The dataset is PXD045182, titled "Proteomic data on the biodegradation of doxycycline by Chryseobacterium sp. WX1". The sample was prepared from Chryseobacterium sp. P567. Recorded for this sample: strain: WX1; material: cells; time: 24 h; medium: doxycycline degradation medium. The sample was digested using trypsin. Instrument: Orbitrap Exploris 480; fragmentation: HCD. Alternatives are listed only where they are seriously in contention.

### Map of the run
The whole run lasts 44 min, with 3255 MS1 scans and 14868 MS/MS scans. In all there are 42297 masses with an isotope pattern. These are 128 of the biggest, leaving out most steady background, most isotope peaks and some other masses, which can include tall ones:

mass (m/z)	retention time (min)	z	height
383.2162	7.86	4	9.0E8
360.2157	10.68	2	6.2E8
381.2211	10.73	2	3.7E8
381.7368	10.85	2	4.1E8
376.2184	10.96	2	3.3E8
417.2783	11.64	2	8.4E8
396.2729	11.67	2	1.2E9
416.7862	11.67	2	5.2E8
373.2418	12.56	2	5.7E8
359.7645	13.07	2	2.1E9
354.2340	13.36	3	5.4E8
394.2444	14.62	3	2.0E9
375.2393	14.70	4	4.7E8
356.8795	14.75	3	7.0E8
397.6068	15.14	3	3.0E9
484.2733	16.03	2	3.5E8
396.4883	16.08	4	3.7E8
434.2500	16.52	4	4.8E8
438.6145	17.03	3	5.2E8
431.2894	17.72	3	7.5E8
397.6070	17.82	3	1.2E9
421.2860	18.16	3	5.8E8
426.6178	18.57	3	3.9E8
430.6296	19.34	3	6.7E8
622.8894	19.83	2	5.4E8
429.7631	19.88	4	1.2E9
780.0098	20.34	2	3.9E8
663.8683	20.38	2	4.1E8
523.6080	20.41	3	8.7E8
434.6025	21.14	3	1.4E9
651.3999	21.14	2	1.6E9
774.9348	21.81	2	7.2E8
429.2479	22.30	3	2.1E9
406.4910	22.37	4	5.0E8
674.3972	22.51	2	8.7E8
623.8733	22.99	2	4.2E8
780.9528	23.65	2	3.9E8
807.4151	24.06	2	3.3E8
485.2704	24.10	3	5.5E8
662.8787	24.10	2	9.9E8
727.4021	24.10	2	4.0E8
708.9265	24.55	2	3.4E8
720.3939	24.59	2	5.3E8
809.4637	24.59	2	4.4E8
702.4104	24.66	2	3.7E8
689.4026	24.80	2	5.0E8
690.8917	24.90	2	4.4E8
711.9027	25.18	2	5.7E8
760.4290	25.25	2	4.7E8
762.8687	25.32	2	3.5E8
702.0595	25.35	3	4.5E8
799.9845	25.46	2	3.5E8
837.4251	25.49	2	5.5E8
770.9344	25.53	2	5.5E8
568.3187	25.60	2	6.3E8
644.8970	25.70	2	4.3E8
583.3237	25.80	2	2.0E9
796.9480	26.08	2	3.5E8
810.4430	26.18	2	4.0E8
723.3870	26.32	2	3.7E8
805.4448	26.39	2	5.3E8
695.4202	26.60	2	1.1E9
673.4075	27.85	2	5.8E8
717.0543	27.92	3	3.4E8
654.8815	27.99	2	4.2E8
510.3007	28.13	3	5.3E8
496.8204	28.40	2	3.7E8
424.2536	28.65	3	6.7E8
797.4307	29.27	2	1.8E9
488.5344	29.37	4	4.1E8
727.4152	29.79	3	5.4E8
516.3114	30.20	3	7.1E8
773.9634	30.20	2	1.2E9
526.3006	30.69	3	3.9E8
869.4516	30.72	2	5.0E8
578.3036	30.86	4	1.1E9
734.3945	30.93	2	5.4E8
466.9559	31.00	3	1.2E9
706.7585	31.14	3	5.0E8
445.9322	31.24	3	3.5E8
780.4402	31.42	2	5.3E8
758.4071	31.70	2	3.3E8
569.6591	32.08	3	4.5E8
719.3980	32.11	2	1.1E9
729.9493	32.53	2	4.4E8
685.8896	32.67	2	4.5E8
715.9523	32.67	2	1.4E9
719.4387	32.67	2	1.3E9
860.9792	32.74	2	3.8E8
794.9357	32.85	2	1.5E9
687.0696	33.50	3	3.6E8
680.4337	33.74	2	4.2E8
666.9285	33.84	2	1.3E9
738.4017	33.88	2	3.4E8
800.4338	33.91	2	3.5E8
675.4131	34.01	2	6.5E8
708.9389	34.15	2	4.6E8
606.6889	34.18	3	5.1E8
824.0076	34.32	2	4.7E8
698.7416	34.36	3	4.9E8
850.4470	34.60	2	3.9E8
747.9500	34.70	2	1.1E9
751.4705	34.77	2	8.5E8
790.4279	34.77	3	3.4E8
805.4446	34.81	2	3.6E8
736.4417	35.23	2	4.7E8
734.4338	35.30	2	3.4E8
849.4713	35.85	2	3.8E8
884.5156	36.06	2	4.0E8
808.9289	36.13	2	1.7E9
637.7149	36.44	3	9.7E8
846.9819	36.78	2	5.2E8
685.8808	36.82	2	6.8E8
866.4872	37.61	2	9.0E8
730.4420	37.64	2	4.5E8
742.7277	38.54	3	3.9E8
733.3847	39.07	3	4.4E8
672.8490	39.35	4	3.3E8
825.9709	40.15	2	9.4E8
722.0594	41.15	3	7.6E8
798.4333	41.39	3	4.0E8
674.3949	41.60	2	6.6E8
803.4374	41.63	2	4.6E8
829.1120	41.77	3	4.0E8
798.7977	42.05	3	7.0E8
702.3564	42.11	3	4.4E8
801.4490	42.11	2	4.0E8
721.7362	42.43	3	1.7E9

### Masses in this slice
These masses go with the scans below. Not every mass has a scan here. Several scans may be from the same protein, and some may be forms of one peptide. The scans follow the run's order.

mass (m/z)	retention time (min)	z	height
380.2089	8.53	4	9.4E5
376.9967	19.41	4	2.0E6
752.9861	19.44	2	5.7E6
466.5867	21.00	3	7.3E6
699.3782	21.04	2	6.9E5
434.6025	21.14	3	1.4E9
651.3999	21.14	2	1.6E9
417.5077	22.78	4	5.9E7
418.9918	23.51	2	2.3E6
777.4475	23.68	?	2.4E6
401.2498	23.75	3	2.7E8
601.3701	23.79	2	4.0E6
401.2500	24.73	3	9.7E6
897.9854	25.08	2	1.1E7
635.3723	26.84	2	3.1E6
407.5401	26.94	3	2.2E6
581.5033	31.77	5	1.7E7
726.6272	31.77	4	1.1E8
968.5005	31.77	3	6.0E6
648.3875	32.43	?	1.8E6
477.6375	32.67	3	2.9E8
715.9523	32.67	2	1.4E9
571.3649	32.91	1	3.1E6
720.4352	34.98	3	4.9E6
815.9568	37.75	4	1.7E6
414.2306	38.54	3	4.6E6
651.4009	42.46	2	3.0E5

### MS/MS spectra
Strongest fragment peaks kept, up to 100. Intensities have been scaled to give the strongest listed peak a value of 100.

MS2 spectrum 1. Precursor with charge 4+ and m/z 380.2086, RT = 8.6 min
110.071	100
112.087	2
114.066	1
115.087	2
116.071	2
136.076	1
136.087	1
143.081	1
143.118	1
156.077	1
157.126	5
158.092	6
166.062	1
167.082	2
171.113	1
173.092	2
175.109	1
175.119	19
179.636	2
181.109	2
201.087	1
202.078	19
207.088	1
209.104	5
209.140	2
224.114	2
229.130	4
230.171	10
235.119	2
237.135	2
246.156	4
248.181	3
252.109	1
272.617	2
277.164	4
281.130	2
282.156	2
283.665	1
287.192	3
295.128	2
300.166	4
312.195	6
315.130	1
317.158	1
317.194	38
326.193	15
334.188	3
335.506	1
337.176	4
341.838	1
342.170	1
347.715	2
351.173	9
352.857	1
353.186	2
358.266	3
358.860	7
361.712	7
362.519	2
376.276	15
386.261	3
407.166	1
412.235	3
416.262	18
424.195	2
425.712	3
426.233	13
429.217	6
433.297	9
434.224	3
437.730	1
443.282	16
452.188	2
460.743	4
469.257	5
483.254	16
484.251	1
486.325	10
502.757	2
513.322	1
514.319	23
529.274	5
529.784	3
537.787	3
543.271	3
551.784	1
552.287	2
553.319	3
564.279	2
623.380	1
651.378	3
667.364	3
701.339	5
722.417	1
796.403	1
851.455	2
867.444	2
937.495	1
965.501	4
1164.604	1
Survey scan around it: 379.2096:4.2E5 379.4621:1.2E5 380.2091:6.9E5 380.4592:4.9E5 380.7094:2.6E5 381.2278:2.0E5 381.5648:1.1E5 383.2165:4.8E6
Fragment annotation: 175.119 -> y(1) | 246.156 -> y(2) | 317.194 -> y(3) | 416.262 -> y(4) | 553.319 -> y(5) | 277.164 -> y(5)(2+) | 667.364 -> y(6) | 334.188 -> y(6)(2+) | 796.403 -> y(7) | 867.444 -> y(8) | 434.224 -> y(8)(2+) | 502.757 -> y(9)(2+) | 335.506 -> y(9)(3+) | 287.192 -> b(1) | 386.261 -> b(2) | 443.282 -> b(3) | 514.319 -> b(4) | 651.378 -> b(5) | 326.193 -> b(5)(2+) | 722.417 -> b(6) | 361.712 -> b(6)(2+) | 851.455 -> b(7) | 426.233 -> b(7)(2+) | 965.501 -> b(8) | 483.254 -> b(8)(2+) | 551.784 -> b(9)(2+) | 158.092 -> y(1)-NH3 | 229.130 -> y(2)-NH3 | 300.166 -> y(3)-NH3 | 425.712 -> y(8)-NH3(2+) | 529.274 -> y(10)-H2O(2+) | 543.271 -> b(9)-NH3(2+) | 358.266 -> a(2) | 486.325 -> a(4) | 623.380 -> a(5) | 115.087 -> int(AA-CO) | 143.081 -> int(AA) | 143.118 -> int(VA-CO) | 171.113 -> int(VA) | 173.092 -> int(AE-CO) | 181.109 -> int(AH-CO) | 201.087 -> int(AE) | 209.104 -> int(AH) | 209.140 -> int(HV-CO) | 224.114 -> int(NH-CO) | 237.135 -> int(HV) | 252.109 -> int(NH) | 315.130 -> int(AEN) | 452.188 -> int(HAEN) | 110.071 -> immonium H | 112.087 -> immonium R-NH3 | 230.171 -> whole tag
Candidate sequences: {"(tmt)-GVGAHAENHVAAR": "confident"}
Source protein: OmpA family protein (EU348_11990, A0A411DNB2, Chryseobacterium indologenes)

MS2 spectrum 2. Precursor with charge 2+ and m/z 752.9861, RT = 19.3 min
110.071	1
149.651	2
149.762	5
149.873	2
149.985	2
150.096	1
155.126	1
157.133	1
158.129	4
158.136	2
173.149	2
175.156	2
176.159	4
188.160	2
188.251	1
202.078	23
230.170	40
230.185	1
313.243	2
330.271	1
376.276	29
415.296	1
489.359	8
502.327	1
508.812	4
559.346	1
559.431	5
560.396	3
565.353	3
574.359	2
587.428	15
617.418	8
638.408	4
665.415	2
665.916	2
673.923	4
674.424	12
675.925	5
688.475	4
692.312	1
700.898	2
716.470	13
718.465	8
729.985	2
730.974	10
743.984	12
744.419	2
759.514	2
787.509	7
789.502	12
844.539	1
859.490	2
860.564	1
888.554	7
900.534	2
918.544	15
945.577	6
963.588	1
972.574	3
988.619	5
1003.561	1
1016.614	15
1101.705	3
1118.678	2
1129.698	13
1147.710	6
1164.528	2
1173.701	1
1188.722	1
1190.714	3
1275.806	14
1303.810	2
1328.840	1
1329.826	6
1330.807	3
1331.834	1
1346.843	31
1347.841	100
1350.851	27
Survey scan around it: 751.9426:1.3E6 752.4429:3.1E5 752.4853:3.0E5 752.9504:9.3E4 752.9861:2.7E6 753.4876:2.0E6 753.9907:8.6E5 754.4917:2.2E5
Fragment annotation: 376.276 -> y(1) | 489.359 -> y(2) | 560.396 -> y(3) | 617.418 -> y(4) | 718.465 -> y(5) | 789.502 -> y(6) | 918.544 -> y(7) | 587.428 -> b(1) | 716.470 -> b(2) | 787.509 -> b(3) | 888.554 -> b(4) | 945.577 -> b(5) | 1016.614 -> b(6) | 508.812 -> b(6)(2+) | 1129.698 -> b(7) | 565.353 -> b(7)(2+) | 900.534 -> y(7)-H2O | 559.431 -> a(1) | 688.475 -> a(2) | 759.514 -> a(3) | 860.564 -> a(4) | 988.619 -> a(6) | 1101.705 -> a(7) | 743.984 -> parent-H2O(2+) | 230.170 -> whole tag
Candidate sequences: {"(tmt)-K(tmt)EATGALK(tmt)": "confident"}
Source protein: OmpA family protein (EU348_11990, A0A411DNB2, Chryseobacterium indologenes)

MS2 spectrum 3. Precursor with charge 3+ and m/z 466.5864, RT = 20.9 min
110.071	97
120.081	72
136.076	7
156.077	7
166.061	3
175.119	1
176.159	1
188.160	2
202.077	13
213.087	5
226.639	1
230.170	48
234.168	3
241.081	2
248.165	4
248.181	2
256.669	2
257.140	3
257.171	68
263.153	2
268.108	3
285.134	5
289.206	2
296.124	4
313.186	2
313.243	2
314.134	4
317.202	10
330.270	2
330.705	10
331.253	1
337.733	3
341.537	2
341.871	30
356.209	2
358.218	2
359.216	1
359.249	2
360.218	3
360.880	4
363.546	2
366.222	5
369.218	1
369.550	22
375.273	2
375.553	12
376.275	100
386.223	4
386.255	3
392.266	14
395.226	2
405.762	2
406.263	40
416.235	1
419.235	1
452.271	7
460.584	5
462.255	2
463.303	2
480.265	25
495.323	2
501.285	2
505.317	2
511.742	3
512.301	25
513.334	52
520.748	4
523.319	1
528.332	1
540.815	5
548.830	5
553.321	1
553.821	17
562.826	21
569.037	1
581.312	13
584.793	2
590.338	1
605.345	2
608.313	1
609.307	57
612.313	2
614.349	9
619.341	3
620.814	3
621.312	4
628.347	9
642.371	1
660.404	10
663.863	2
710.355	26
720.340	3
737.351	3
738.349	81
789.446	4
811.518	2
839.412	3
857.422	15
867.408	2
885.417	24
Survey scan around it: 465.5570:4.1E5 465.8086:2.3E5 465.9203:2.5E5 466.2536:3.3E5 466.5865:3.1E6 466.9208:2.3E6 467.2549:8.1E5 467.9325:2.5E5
Fragment annotation: 376.275 -> y(1) | 513.334 -> y(2) | 257.171 -> y(2)(2+) | 660.404 -> y(3) | 330.705 -> y(3)(2+) | 789.446 -> y(4) | 395.226 -> y(4)(2+) | 317.202 -> b(1) | 480.265 -> b(2) | 609.307 -> b(3) | 738.349 -> b(4) | 885.417 -> b(5) | 511.742 -> b(6)(2+) | 359.249 -> y(1)-NH3 | 495.323 -> y(2)-H2O | 386.223 -> y(4)-H2O(2+) | 462.255 -> b(2)-H2O | 720.340 -> b(4)-H2O | 867.408 -> b(5)-H2O | 289.206 -> a(1) | 452.271 -> a(2) | 581.312 -> a(3) | 710.355 -> a(4) | 857.422 -> a(5) | 460.584 -> parent-H2O(3+) | 257.140 -> int(FH-CO) | 285.134 -> int(FH) | 110.071 -> immonium H | 120.081 -> immonium F | 136.076 -> immonium Y | 230.170 -> whole tag
Candidate sequences: {"(tmt)-SYEEFHK(tmt)": "confident"}
Source protein: Ligase-associated DNA damage response DEXH box helicase (EG352_03035, A0AAD0YTG4, Chryseobacterium indologenes)

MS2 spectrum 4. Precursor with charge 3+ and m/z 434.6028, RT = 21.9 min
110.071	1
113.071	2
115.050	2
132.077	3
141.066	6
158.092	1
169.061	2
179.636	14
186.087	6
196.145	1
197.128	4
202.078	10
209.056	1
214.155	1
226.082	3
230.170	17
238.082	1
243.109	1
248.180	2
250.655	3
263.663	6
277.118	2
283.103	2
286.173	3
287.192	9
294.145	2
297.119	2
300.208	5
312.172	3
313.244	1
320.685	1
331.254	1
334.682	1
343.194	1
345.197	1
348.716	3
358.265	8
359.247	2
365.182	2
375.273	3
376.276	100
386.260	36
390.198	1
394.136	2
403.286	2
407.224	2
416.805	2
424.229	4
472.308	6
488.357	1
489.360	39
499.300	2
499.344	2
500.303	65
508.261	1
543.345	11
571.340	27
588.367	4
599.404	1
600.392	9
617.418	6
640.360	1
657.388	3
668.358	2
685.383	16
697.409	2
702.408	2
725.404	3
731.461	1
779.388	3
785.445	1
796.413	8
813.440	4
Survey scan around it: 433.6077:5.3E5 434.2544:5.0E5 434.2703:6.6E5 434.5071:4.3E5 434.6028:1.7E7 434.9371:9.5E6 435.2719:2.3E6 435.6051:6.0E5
Fragment annotation: 376.276 -> y(1) | 489.360 -> y(2) | 617.418 -> y(3) | 731.461 -> y(4) | 287.192 -> b(1) | 386.260 -> b(2) | 500.303 -> b(3) | 571.340 -> b(4) | 685.383 -> b(5) | 813.440 -> b(6) | 359.247 -> y(1)-NH3 | 599.404 -> y(3)-H2O | 600.392 -> y(3)-NH3 | 668.358 -> b(5)-NH3 | 796.413 -> b(6)-NH3 | 358.265 -> a(2) | 472.308 -> a(3) | 543.345 -> a(4) | 657.388 -> a(5) | 785.445 -> a(6) | 158.092 -> int(NA-CO) | 186.087 -> int(NA) | 243.109 -> int(NQ) | 230.170 -> whole tag
Candidate sequences: {"(tmt)-GVNANQLK(tmt)": "confident"}
Source protein: OmpA family protein (EU348_11990, A0A411DNB2, Chryseobacterium indologenes)

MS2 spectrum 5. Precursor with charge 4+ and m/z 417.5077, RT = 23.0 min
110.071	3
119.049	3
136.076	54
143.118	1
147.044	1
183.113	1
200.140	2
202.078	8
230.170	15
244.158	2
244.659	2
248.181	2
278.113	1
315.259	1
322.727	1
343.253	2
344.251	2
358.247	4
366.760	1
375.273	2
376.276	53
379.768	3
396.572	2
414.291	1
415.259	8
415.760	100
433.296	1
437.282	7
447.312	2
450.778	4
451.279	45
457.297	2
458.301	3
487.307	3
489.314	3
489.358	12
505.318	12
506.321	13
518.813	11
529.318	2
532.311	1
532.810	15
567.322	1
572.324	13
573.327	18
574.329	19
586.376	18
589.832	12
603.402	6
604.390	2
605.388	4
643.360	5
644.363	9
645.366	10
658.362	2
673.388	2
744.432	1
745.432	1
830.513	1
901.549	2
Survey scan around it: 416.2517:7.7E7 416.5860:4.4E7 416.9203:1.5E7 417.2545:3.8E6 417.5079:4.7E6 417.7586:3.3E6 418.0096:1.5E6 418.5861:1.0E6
Fragment annotation: 376.276 -> y(1) | 489.358 -> y(2) | 603.402 -> y(3) | 322.727 -> b(2)(2+) | 358.247 -> b(3)(2+) | 830.513 -> b(4) | 415.760 -> b(4)(2+) | 901.549 -> b(5) | 451.279 -> b(5)(2+) | 532.810 -> b(6)(2+) | 589.832 -> b(7)(2+) | 586.376 -> y(3)-NH3 | 278.113 -> int(YN) | 136.076 -> immonium Y | 230.170 -> whole tag
Candidate sequences: {"(tmt)-K(tmt)GADAYNLK(tmt)": "fairly confident"}
Source protein: OmpA family protein (EU348_11990, A0A411DNB2, Chryseobacterium indologenes)

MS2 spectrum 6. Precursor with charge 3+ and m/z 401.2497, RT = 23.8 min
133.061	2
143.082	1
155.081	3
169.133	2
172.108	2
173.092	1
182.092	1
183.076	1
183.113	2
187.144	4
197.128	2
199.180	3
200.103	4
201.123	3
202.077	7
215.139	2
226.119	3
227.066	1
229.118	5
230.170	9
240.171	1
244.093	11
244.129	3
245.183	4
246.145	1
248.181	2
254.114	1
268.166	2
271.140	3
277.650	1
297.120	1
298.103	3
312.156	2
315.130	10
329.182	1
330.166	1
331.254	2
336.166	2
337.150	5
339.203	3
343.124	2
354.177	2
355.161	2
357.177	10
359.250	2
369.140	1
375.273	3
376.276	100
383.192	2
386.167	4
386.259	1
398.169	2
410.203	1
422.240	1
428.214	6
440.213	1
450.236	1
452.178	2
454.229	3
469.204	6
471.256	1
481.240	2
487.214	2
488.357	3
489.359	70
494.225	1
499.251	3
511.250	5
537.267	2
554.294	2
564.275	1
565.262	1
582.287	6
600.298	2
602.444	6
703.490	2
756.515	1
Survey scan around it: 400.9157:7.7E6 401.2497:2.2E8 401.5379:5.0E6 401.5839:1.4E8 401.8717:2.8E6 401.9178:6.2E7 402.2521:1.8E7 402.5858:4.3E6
Fragment annotation: 376.276 -> y(1) | 489.359 -> y(2) | 245.183 -> y(2)(2+) | 602.444 -> y(3) | 703.490 -> y(4) | 229.118 -> b(2) | 357.177 -> b(3) | 428.214 -> b(4) | 499.251 -> b(5) | 600.298 -> b(6) | 359.250 -> y(1)-NH3 | 756.515 -> y(5)-H2O | 410.203 -> b(4)-H2O | 481.240 -> b(5)-H2O | 582.287 -> b(6)-H2O | 201.123 -> a(2) | 329.182 -> a(3) | 471.256 -> a(5) | 143.082 -> int(AA) | 155.081 -> int(AT-H2O) | 172.108 -> int(QA-CO) | 173.092 -> int(AT) | 187.144 -> int(TI-CO) | 197.128 -> int(TI-H2O) | 200.103 -> int(QA) | 215.139 -> int(TI) | 226.119 -> int(AAT-H2O) | 244.093 -> int(DQ) | 244.129 -> int(AAT) | 271.140 -> int(QAA) | 315.130 -> int(DQA) | 386.167 -> int(DQAA) | 230.170 -> whole tag
Candidate sequences: {"LDQAATIIK(tmt)": "confident"}
Source protein: OmpA family protein (EU348_11990, A0A411DNB2, Chryseobacterium indologenes)

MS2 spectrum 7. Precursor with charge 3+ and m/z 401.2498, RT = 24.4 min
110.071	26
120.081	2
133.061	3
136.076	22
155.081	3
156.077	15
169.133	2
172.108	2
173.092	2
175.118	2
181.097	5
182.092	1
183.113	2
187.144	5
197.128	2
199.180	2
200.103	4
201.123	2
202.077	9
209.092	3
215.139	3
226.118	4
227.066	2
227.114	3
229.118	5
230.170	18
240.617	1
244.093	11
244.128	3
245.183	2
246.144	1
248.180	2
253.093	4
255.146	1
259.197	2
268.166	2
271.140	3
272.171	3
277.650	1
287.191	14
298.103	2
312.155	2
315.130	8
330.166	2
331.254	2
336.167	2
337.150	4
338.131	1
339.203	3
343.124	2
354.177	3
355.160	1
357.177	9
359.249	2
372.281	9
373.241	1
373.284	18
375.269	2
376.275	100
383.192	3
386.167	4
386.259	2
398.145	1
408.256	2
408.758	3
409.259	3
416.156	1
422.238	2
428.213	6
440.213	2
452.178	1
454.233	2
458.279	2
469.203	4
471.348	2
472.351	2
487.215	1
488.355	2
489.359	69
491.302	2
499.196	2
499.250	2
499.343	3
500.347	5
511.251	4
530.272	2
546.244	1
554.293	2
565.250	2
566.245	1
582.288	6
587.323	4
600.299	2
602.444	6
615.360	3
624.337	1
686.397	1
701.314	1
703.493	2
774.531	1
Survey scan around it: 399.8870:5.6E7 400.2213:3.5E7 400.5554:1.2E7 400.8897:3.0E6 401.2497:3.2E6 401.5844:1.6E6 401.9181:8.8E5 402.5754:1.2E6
Same precursor as scan 6. Shared peaks include scan 6's b(4), b(5), b(6), y(1), y(2), y(2)(2+), y(3) and y(4).
Fragment annotation: 376.275 -> y(1) | 489.359 -> y(2) | 245.183 -> y(2)(2+) | 602.444 -> y(3) | 703.493 -> y(4) | 774.531 -> y(5) | 229.118 -> b(2) | 357.177 -> b(3) | 428.213 -> b(4) | 499.250 -> b(5) | 600.299 -> b(6) | 359.249 -> y(1)-NH3 | 471.348 -> y(2)-H2O | 582.288 -> b(6)-H2O | 201.123 -> a(2) | 226.118 -> int(AAT-H2O) | 244.128 -> int(AAT) | 271.140 -> int(QAA) | 315.130 -> int(DQA) | 386.167 -> int(DQAA) | 230.170 -> whole tag
Candidate sequences: {"LDQAATIIK(tmt)": "confident"}
Source protein: OmpA family protein (EU348_11990, A0A411DNB2, Chryseobacterium indologenes)

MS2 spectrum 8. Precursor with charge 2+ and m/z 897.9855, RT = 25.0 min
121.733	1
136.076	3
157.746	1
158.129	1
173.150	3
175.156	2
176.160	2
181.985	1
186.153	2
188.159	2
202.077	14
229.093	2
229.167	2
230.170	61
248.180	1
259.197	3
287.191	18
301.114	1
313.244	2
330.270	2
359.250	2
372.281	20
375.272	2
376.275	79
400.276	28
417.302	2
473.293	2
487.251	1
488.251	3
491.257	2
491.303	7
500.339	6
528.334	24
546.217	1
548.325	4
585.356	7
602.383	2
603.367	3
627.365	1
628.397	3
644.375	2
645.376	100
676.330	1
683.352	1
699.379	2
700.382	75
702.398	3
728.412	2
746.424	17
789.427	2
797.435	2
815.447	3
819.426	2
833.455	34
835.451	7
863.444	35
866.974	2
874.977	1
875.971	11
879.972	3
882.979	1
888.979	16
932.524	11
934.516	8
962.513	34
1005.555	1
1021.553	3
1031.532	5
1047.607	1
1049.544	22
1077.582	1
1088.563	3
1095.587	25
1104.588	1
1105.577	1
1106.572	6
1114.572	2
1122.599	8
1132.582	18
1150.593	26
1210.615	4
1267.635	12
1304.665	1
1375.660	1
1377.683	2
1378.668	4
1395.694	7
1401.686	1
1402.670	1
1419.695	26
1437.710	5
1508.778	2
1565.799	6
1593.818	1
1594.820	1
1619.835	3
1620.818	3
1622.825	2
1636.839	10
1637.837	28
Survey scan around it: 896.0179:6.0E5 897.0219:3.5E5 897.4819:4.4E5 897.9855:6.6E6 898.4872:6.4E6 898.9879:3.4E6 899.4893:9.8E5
Fragment annotation: 376.275 -> y(1) | 491.303 -> y(2) | 548.325 -> y(3) | 645.376 -> y(4) | 746.424 -> y(5) | 833.455 -> y(6) | 932.524 -> y(7) | 1095.587 -> y(8) | 1210.615 -> y(9) | 1267.635 -> y(10) | 1395.694 -> y(11) | 1508.778 -> y(12) | 287.191 -> b(1) | 400.276 -> b(2) | 528.334 -> b(3) | 585.356 -> b(4) | 700.382 -> b(5) | 863.444 -> b(6) | 962.513 -> b(7) | 1049.544 -> b(8) | 1150.593 -> b(9) | 1304.665 -> b(11) | 1419.695 -> b(12) | 359.250 -> y(1)-NH3 | 473.293 -> y(2)-H2O | 627.365 -> y(4)-H2O | 728.412 -> y(5)-H2O | 815.447 -> y(6)-H2O | 1077.582 -> y(8)-H2O | 1377.683 -> y(11)-H2O | 1378.668 -> y(11)-NH3 | 683.352 -> b(5)-NH3 | 1031.532 -> b(8)-H2O | 1132.582 -> b(9)-H2O | 1401.686 -> b(12)-H2O | 1402.670 -> b(12)-NH3 | 259.197 -> a(1) | 372.281 -> a(2) | 500.339 -> a(3) | 835.451 -> a(6) | 934.516 -> a(7) | 1021.553 -> a(8) | 1122.599 -> a(9) | 888.979 -> parent-H2O(2+) | 301.114 -> int(QGD) | 136.076 -> immonium Y | 230.170 -> whole tag
Candidate sequences: {"(tmt)-GIQGDYVSTPGDK(tmt)": "confident"}
Source protein: a variant or close relative of OmpA family protein (EU348_11990, A0A411DNB2, Chryseobacterium indologenes)

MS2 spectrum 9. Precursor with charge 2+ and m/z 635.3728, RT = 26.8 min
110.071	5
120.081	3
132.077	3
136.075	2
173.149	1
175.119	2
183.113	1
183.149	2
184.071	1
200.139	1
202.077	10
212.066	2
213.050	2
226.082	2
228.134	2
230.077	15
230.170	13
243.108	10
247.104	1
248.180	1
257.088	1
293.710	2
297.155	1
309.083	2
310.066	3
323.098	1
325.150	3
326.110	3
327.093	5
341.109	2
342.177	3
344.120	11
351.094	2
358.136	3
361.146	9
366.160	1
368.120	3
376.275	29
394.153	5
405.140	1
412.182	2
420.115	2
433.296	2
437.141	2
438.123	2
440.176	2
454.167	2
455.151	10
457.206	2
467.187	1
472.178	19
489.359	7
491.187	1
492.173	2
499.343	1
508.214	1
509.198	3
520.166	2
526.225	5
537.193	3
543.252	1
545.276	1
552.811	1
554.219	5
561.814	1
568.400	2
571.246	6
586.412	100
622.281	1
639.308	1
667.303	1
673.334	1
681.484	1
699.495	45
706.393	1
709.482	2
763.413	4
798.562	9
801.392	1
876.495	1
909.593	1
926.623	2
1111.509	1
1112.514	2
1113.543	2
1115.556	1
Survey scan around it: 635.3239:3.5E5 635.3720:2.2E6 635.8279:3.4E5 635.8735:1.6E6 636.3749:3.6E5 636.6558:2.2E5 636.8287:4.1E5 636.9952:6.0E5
Fragment annotation: 376.275 -> y(1) | 489.359 -> y(2) | 586.412 -> y(3) | 699.495 -> y(4) | 798.562 -> y(5) | 926.623 -> y(6) | 230.077 -> b(2) | 344.120 -> b(3) | 472.178 -> b(4) | 571.246 -> b(5) | 568.400 -> y(3)-H2O | 681.484 -> y(4)-H2O | 909.593 -> y(6)-NH3 | 212.066 -> b(2)-H2O | 213.050 -> b(2)-NH3 | 326.110 -> b(3)-H2O | 327.093 -> b(3)-NH3 | 454.167 -> b(4)-H2O | 455.151 -> b(4)-NH3 | 554.219 -> b(5)-NH3 | 667.303 -> b(6)-NH3 | 543.252 -> a(5) | 200.139 -> int(QV-CO) | 228.134 -> int(QV) | 243.108 -> int(NQ) | 342.177 -> int(NQV) | 358.136 -> int(DNQ) | 457.206 -> int(DNQV) | 230.170 -> whole tag
Candidate sequences: {"NDNQVLPLK(tmt)": "confident"}
Source protein: Periplasmic beta-glucosidase (bglX, A0A411DIK0, Chryseobacterium indologenes)

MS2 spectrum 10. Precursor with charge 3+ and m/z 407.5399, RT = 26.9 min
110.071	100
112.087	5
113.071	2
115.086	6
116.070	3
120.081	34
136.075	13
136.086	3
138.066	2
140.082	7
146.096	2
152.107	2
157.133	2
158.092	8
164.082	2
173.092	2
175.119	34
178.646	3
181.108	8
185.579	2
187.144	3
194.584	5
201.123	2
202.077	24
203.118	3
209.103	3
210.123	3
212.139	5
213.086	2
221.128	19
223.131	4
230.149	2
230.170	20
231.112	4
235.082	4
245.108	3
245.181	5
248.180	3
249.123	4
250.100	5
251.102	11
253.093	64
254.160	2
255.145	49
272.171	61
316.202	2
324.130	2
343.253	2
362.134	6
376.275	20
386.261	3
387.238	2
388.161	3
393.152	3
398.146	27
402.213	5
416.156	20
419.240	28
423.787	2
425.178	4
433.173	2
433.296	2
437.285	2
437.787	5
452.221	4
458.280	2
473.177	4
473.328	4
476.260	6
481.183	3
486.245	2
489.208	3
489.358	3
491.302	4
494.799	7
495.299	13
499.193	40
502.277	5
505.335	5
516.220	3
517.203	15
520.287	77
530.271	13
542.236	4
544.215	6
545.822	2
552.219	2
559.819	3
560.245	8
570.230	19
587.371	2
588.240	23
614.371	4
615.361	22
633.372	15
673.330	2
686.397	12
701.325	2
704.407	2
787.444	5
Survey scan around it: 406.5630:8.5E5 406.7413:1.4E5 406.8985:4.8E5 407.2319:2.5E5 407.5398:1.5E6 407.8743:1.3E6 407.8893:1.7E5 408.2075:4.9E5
Fragment annotation: 175.119 -> y(1) | 272.171 -> y(2) | 419.240 -> y(3) | 210.123 -> y(3)(2+) | 520.287 -> y(4) | 633.372 -> y(5) | 704.407 -> y(6) | 253.093 -> b(2) | 416.156 -> b(3) | 517.203 -> b(4) | 588.240 -> b(5) | 701.325 -> b(6) | 158.092 -> y(1)-NH3 | 254.160 -> y(2)-H2O | 255.145 -> y(2)-NH3 | 402.213 -> y(3)-NH3 | 502.277 -> y(4)-H2O | 615.361 -> y(5)-H2O | 686.397 -> y(6)-H2O | 787.444 -> y(7)-H2O | 235.082 -> b(2)-H2O | 398.146 -> b(3)-H2O | 499.193 -> b(4)-H2O | 250.100 -> b(4)-H2O(2+) | 570.230 -> b(5)-H2O | 388.161 -> a(3) | 489.208 -> a(4) | 560.245 -> a(5) | 673.330 -> a(6) | 173.092 -> int(TA) | 221.128 -> int(TF-CO) | 231.112 -> int(TF-H2O) | 249.123 -> int(TF) | 110.071 -> immonium H | 112.087 -> immonium R-NH3 | 120.081 -> immonium F | 136.075 -> immonium Y
Candidate sequences: {"HDYTALTFPR": "confident"}
Source protein: OmpA family protein (EU348_11990, A0A411DNB2, Chryseobacterium indologenes)

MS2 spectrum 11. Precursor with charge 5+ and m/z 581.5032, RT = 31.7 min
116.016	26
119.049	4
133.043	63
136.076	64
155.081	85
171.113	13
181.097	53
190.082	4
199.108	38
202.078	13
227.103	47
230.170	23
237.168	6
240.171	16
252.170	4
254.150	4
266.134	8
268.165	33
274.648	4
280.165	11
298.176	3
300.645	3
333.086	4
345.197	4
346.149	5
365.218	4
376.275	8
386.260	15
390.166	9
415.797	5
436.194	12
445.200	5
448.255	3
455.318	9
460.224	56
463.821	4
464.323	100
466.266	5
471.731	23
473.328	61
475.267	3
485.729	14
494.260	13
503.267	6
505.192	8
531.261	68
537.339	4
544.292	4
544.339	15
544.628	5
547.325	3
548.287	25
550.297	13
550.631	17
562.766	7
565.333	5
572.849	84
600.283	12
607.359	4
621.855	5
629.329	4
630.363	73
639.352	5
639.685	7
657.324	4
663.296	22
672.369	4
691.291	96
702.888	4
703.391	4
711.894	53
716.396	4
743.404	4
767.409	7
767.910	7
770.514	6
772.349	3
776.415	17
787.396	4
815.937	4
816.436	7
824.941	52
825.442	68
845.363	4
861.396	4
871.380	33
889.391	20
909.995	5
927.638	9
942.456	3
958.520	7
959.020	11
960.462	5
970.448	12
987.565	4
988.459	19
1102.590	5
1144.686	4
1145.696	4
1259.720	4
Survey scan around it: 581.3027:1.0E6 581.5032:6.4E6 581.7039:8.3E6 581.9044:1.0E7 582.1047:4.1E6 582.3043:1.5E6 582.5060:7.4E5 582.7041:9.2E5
Fragment annotation: 376.275 -> y(1) | 473.328 -> y(2) | 237.168 -> y(2)(2+) | 415.797 -> y(3)(2+) | 927.638 -> y(4) | 464.323 -> y(4)(2+) | 544.339 -> y(5)(2+) | 1144.686 -> y(6) | 572.849 -> y(6)(2+) | 1259.720 -> y(7) | 630.363 -> y(7)(2+) | 711.894 -> y(8)(2+) | 776.415 -> y(9)(2+) | 824.941 -> y(10)(2+) | 550.297 -> y(10)(3+) | 909.995 -> y(12)(2+) | 958.520 -> y(13)(2+) | 639.352 -> y(13)(3+) | 672.369 -> y(14)(3+) | 345.197 -> b(1) | 460.224 -> b(2) | 531.261 -> b(3) | 691.291 -> b(4) | 889.391 -> b(6) | 988.459 -> b(7) | 455.318 -> y(2)-H2O | 621.855 -> y(7)-NH3(2+) | 767.409 -> y(9)-H2O(2+) | 815.937 -> y(10)-H2O(2+) | 871.380 -> b(6)-H2O | 970.448 -> b(7)-H2O | 503.267 -> a(3) | 663.296 -> a(4) | 861.396 -> a(6) | 960.462 -> a(7) | 155.081 -> int(PG) | 171.113 -> int(GL) | 181.097 -> int(PT-H2O) | 199.108 -> int(PT) | 227.103 -> int(PE) | 254.150 -> int(VPG) | 268.165 -> int(PGL) | 280.165 -> int(PTV-H2O) | 298.176 -> int(PTV) | 333.086 -> int(N(deam)GC(cam)) | 365.218 -> int(PGLP) | 390.166 -> int(PEY) | 494.260 -> int(PGLPE) | 505.192 -> int(PEYN(deam)) | 565.333 -> int(PTVPGL) | 657.324 -> int(PGLPEY) | 133.043 -> immonium C(cam) | 136.076 -> immonium Y | 230.170 -> whole tag | 550.631 -> y(10)(3+) isotope | 639.685 -> y(13)(3+) isotope | 767.910 -> y(9)-H2O(2+) isotope | 816.436 -> y(10)-H2O(2+) isotope | 825.442 -> y(10)(2+) isotope | 959.020 -> y(13)(2+) isotope | 1145.696 -> y(6) isotope
Candidate sequences: {"(tmt)-DDAC(cam)PTVPGLPEYN(deam)GC(cam)PK(tmt)PK(tmt)": "confident"}
Source protein: OmpA family protein (EU348_11990, A0A411DNB2, Chryseobacterium indologenes)

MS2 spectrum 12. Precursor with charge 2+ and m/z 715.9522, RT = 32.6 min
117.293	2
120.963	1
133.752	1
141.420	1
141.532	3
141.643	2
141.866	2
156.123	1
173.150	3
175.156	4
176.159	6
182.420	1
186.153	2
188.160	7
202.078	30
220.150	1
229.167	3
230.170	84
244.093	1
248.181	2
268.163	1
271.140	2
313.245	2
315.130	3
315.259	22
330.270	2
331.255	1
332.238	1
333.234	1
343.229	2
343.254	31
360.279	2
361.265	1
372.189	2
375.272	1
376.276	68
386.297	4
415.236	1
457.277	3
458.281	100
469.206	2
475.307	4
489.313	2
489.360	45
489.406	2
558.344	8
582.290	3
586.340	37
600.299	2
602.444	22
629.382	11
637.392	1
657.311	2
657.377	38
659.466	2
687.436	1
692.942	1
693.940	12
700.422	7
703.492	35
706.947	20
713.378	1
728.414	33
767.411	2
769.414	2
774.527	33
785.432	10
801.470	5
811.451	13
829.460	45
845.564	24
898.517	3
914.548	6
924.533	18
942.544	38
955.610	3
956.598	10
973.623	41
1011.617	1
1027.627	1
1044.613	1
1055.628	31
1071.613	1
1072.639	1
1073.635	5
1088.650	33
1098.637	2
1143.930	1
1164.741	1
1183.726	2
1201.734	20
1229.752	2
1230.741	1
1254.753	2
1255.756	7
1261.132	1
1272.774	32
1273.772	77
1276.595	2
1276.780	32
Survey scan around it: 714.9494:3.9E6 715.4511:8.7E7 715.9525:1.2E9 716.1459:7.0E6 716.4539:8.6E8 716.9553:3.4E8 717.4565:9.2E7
Against scan 7, the neutral mass is about 229.16 Da heavier. Shared peaks include that scan's y(1), y(2), y(3), y(4) and y(5). Moved by the same mass: that scan's b(2) to 458.281, b(3) to 586.340, b(4) to 657.377, b(5) to 728.414, b(6) to 829.460.
Fragment annotation: 376.276 -> y(1) | 489.360 -> y(2) | 602.444 -> y(3) | 703.492 -> y(4) | 774.527 -> y(5) | 845.564 -> y(6) | 973.623 -> y(7) | 1088.650 -> y(8) | 343.254 -> b(1) | 458.281 -> b(2) | 586.340 -> b(3) | 657.377 -> b(4) | 728.414 -> b(5) | 829.460 -> b(6) | 942.544 -> b(7) | 1055.628 -> b(8) | 955.610 -> y(7)-H2O | 956.598 -> y(7)-NH3 | 811.451 -> b(6)-H2O | 924.533 -> b(7)-H2O | 315.259 -> a(1) | 558.344 -> a(3) | 629.382 -> a(4) | 700.422 -> a(5) | 801.470 -> a(6) | 914.548 -> a(7) | 1027.627 -> a(8) | 706.947 -> parent-H2O(2+) | 244.093 -> int(DQ) | 271.140 -> int(QAA) | 315.130 -> int(DQA) | 372.189 -> int(QAAT) | 230.170 -> whole tag
Candidate sequences: {"(tmt)-LDQAATIIK(tmt)": "confident"}
Source protein: OmpA family protein (EU348_11990, A0A411DNB2, Chryseobacterium indologenes)

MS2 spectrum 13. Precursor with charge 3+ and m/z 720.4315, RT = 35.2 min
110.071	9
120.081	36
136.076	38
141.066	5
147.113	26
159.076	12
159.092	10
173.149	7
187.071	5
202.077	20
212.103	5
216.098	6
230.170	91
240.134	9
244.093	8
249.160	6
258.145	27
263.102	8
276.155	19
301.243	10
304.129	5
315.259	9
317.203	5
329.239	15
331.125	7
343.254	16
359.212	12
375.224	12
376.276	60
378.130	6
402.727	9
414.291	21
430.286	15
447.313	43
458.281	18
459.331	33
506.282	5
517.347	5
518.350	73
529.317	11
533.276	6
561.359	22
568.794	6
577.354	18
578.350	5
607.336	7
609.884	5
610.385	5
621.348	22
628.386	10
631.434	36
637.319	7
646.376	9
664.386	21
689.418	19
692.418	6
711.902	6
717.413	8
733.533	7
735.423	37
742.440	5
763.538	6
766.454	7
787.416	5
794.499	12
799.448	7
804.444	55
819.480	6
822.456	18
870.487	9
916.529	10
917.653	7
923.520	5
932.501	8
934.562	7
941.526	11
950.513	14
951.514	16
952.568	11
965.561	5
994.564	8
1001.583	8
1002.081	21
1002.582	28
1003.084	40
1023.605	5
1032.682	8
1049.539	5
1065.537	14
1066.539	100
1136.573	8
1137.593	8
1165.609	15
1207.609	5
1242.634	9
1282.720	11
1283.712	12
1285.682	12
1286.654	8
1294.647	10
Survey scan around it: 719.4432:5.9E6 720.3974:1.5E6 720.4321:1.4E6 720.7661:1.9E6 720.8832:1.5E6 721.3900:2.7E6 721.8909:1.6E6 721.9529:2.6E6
Fragment annotation: 376.276 -> y(1) | 733.533 -> y(2) | 917.653 -> y(4) | 459.331 -> y(4)(2+) | 1032.682 -> y(5) | 609.884 -> y(6)(2+) | 766.454 -> y(10)(2+) | 329.239 -> b(1) | 458.281 -> b(2) | 529.317 -> b(3) | 628.386 -> b(4) | 799.448 -> b(6) | 870.487 -> b(7) | 941.526 -> b(8) | 1242.634 -> b(10) | 923.520 -> b(8)-H2O | 301.243 -> a(1) | 430.286 -> a(2) | 159.092 -> immonium W | 230.170 -> whole tag | 610.385 -> y(6)(2+) isotope
Candidate sequences: {"(tmt)-VEAVNGAAWDALK(tmt)K(tmt)": "confident"}
Source protein: OmpA family protein (EU348_11990, A0A411DNB2, Chryseobacterium indologenes)

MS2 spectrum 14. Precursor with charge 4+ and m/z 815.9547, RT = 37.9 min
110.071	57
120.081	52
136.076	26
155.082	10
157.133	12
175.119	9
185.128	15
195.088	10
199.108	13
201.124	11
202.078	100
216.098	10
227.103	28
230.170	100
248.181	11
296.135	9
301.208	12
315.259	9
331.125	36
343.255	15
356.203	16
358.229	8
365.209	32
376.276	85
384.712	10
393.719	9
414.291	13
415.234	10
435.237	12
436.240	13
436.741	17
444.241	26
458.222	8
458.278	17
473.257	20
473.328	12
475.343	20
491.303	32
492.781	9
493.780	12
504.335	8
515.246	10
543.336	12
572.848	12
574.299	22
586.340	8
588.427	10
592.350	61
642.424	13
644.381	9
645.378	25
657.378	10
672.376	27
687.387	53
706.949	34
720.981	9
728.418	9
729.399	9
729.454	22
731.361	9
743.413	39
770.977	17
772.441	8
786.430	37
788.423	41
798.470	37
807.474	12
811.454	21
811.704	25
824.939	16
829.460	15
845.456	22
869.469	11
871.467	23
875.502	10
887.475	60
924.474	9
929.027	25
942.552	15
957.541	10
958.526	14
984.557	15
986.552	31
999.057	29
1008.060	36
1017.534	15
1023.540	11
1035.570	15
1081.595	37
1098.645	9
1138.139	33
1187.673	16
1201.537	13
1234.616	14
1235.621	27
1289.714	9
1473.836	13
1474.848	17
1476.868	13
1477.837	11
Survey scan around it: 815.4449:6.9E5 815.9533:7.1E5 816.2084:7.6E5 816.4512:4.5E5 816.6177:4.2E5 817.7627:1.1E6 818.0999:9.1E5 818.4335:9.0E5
Against scan 12, the neutral mass is about 1829.90 Da heavier. Recurring here: that scan's b(1), b(2), b(3), b(4), b(5), b(6), b(7) and y(1).
Fragment annotation: 376.276 -> y(1) | 491.303 -> y(2) | 592.350 -> y(3) | 729.399 -> y(4) | 365.209 -> y(4)(2+) | 786.430 -> y(5) | 393.719 -> y(5)(2+) | 887.475 -> y(6) | 444.241 -> y(6)(2+) | 986.552 -> y(7) | 493.780 -> y(7)(2+) | 574.299 -> y(14)(3+) | 811.454 -> y(18)(3+) | 343.255 -> b(1) | 458.278 -> b(2) | 586.340 -> b(3) | 657.378 -> b(4) | 728.418 -> b(5) | 829.460 -> b(6) | 942.552 -> b(7) | 706.949 -> b(9)(2+) | 770.977 -> b(10)(2+) | 929.027 -> b(13)(2+) | 957.541 -> b(14)(2+) | 1008.060 -> b(15)(2+) | 1081.595 -> b(16)(2+) | 1138.139 -> b(17)(2+) | 1187.673 -> b(18)(2+) | 356.203 -> y(4)-H2O(2+) | 384.712 -> y(5)-H2O(2+) | 869.469 -> y(6)-H2O | 435.237 -> y(6)-H2O(2+) | 999.057 -> b(15)-H2O(2+) | 315.259 -> a(1) | 811.704 -> parent-NH3(4+) | 195.088 -> int(GH) | 201.124 -> int(VT) | 216.098 -> int(QS) | 296.135 -> int(TGH) | 110.071 -> immonium H | 120.081 -> immonium F | 230.170 -> whole tag
Candidate sequences: {"(tmt)-LDQAATIIK(tmt)QSNDGTFLVTGHTDK(tmt)": "confident"}
Source protein: OmpA family protein (EU348_11990, A0A411DNB2, Chryseobacterium indologenes)

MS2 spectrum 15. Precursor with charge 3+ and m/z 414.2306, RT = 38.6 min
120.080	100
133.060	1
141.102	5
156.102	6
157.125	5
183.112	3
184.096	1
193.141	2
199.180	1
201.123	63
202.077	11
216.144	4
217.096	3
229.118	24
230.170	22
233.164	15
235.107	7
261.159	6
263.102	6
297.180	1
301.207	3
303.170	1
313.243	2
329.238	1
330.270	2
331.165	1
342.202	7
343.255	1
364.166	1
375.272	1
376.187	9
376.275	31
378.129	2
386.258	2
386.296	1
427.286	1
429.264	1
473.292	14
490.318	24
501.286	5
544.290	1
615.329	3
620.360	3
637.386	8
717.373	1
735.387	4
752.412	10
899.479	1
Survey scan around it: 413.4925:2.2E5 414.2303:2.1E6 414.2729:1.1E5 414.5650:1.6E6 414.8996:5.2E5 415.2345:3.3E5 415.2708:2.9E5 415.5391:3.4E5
Fragment annotation: 376.275 -> y(1) | 490.318 -> y(2) | 637.386 -> y(3) | 752.412 -> y(4) | 899.479 -> y(5) | 229.118 -> b(2) | 342.202 -> b(3) | 473.292 -> y(2)-NH3 | 620.360 -> y(3)-NH3 | 735.387 -> y(4)-NH3 | 201.123 -> a(2) | 233.164 -> int(LF-CO) | 235.107 -> int(FD-CO) | 261.159 -> int(LF) | 263.102 -> int(FD) | 376.187 -> int(LFD) | 120.080 -> immonium F | 230.170 -> whole tag
Candidate sequences: {"DILFDFNK(tmt)": "confident"}
Source protein: OmpA family protein (EU348_11990, A0A411DNB2, Chryseobacterium indologenes)

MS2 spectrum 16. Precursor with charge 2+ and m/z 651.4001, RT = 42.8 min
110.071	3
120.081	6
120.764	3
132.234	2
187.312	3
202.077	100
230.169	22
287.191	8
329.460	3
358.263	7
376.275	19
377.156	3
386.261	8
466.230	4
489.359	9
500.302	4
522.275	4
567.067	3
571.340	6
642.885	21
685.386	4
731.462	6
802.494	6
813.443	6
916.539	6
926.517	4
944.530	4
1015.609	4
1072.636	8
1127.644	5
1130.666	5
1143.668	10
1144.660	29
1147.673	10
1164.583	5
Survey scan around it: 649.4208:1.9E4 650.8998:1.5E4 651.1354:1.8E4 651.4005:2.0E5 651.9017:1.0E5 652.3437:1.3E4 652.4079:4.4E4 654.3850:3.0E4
Same neutral mass as scan 4, at another charge, but 21 min later. The peaks in common include scan 4's b(2), b(3), b(4), b(5), b(6), y(1), y(2) and y(4).
Fragment annotation: 376.275 -> y(1) | 489.359 -> y(2) | 731.462 -> y(4) | 802.494 -> y(5) | 916.539 -> y(6) | 1015.609 -> y(7) | 287.191 -> b(1) | 386.261 -> b(2) | 500.302 -> b(3) | 571.340 -> b(4) | 685.386 -> b(5) | 813.443 -> b(6) | 926.517 -> b(7) | 358.263 -> a(2) | 642.885 -> parent-NH3(2+) | 230.169 -> whole tag
Candidate sequences: {"(tmt)-GVNANQLK(tmt)": "confident"}
Source protein: OmpA family protein (EU348_11990, A0A411DNB2, Chryseobacterium indologenes)

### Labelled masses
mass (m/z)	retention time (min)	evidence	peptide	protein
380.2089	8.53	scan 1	(tmt)-GVGAHAENHVAAR	OmpA family protein (A0A411DNB2)
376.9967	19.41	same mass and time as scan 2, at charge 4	(tmt)-K(tmt)EATGALK(tmt)	OmpA family protein (A0A411DNB2)
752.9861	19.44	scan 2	(tmt)-K(tmt)EATGALK(tmt)	OmpA family protein (A0A411DNB2)
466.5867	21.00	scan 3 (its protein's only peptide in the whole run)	(tmt)-SYEEFHK(tmt)	Ligase-associated DNA damage response DEXH box helicase (A0AAD0YTG4) (rests on one peptide)
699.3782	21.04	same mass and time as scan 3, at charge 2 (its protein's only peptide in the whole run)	(tmt)-SYEEFHK(tmt)	Ligase-associated DNA damage response DEXH box helicase (A0AAD0YTG4) (rests on one peptide)
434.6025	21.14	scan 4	(tmt)-GVNANQLK(tmt)	OmpA family protein (A0A411DNB2)
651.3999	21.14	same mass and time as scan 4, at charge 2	(tmt)-GVNANQLK(tmt)	OmpA family protein (A0A411DNB2)
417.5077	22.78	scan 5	(tmt)-K(tmt)GADAYNLK(tmt)	OmpA family protein (A0A411DNB2)
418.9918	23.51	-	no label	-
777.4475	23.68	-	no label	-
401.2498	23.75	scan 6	LDQAATIIK(tmt)	OmpA family protein (A0A411DNB2)
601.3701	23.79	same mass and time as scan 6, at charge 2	LDQAATIIK(tmt)	OmpA family protein (A0A411DNB2)
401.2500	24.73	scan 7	LDQAATIIK(tmt)	OmpA family protein (A0A411DNB2)
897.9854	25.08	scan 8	(tmt)-GIQGDYVSTPGDK(tmt)	a variant or close relative of OmpA family protein (A0A411DNB2)
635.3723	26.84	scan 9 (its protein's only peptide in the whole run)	NDNQVLPLK(tmt)	bglX (rests on one peptide)
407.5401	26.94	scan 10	HDYTALTFPR	OmpA family protein (A0A411DNB2)
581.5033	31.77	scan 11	(tmt)-DDAC(cam)PTVPGLPEYN(deam)GC(cam)PK(tmt)PK(tmt)	OmpA family protein (A0A411DNB2)
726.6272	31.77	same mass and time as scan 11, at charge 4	(tmt)-DDAC(cam)PTVPGLPEYN(deam)GC(cam)PK(tmt)PK(tmt)	OmpA family protein (A0A411DNB2)
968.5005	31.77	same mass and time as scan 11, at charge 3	(tmt)-DDAC(cam)PTVPGLPEYN(deam)GC(cam)PK(tmt)PK(tmt)	OmpA family protein (A0A411DNB2)
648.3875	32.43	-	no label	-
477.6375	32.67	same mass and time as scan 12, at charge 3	(tmt)-LDQAATIIK(tmt)	OmpA family protein (A0A411DNB2)
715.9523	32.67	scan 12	(tmt)-LDQAATIIK(tmt)	OmpA family protein (A0A411DNB2)
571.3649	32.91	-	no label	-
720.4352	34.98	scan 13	(tmt)-VEAVNGAAWDALK(tmt)K(tmt)	OmpA family protein (A0A411DNB2)
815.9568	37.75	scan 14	(tmt)-LDQAATIIK(tmt)QSNDGTFLVTGHTDK(tmt)	OmpA family protein (A0A411DNB2)
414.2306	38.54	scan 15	DILFDFNK(tmt)	OmpA family protein (A0A411DNB2)
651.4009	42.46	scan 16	(tmt)-GVNANQLK(tmt)	OmpA family protein (A0A411DNB2)

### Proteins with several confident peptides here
- Scans 1, 2, 4, 5, 6, 7, 8, 10, 11, 12, 13, 14, 15 and 16: 11 peptides of OmpA family protein (EU348_11990, A0A411DNB2, Chryseobacterium indologenes) or of its close relatives.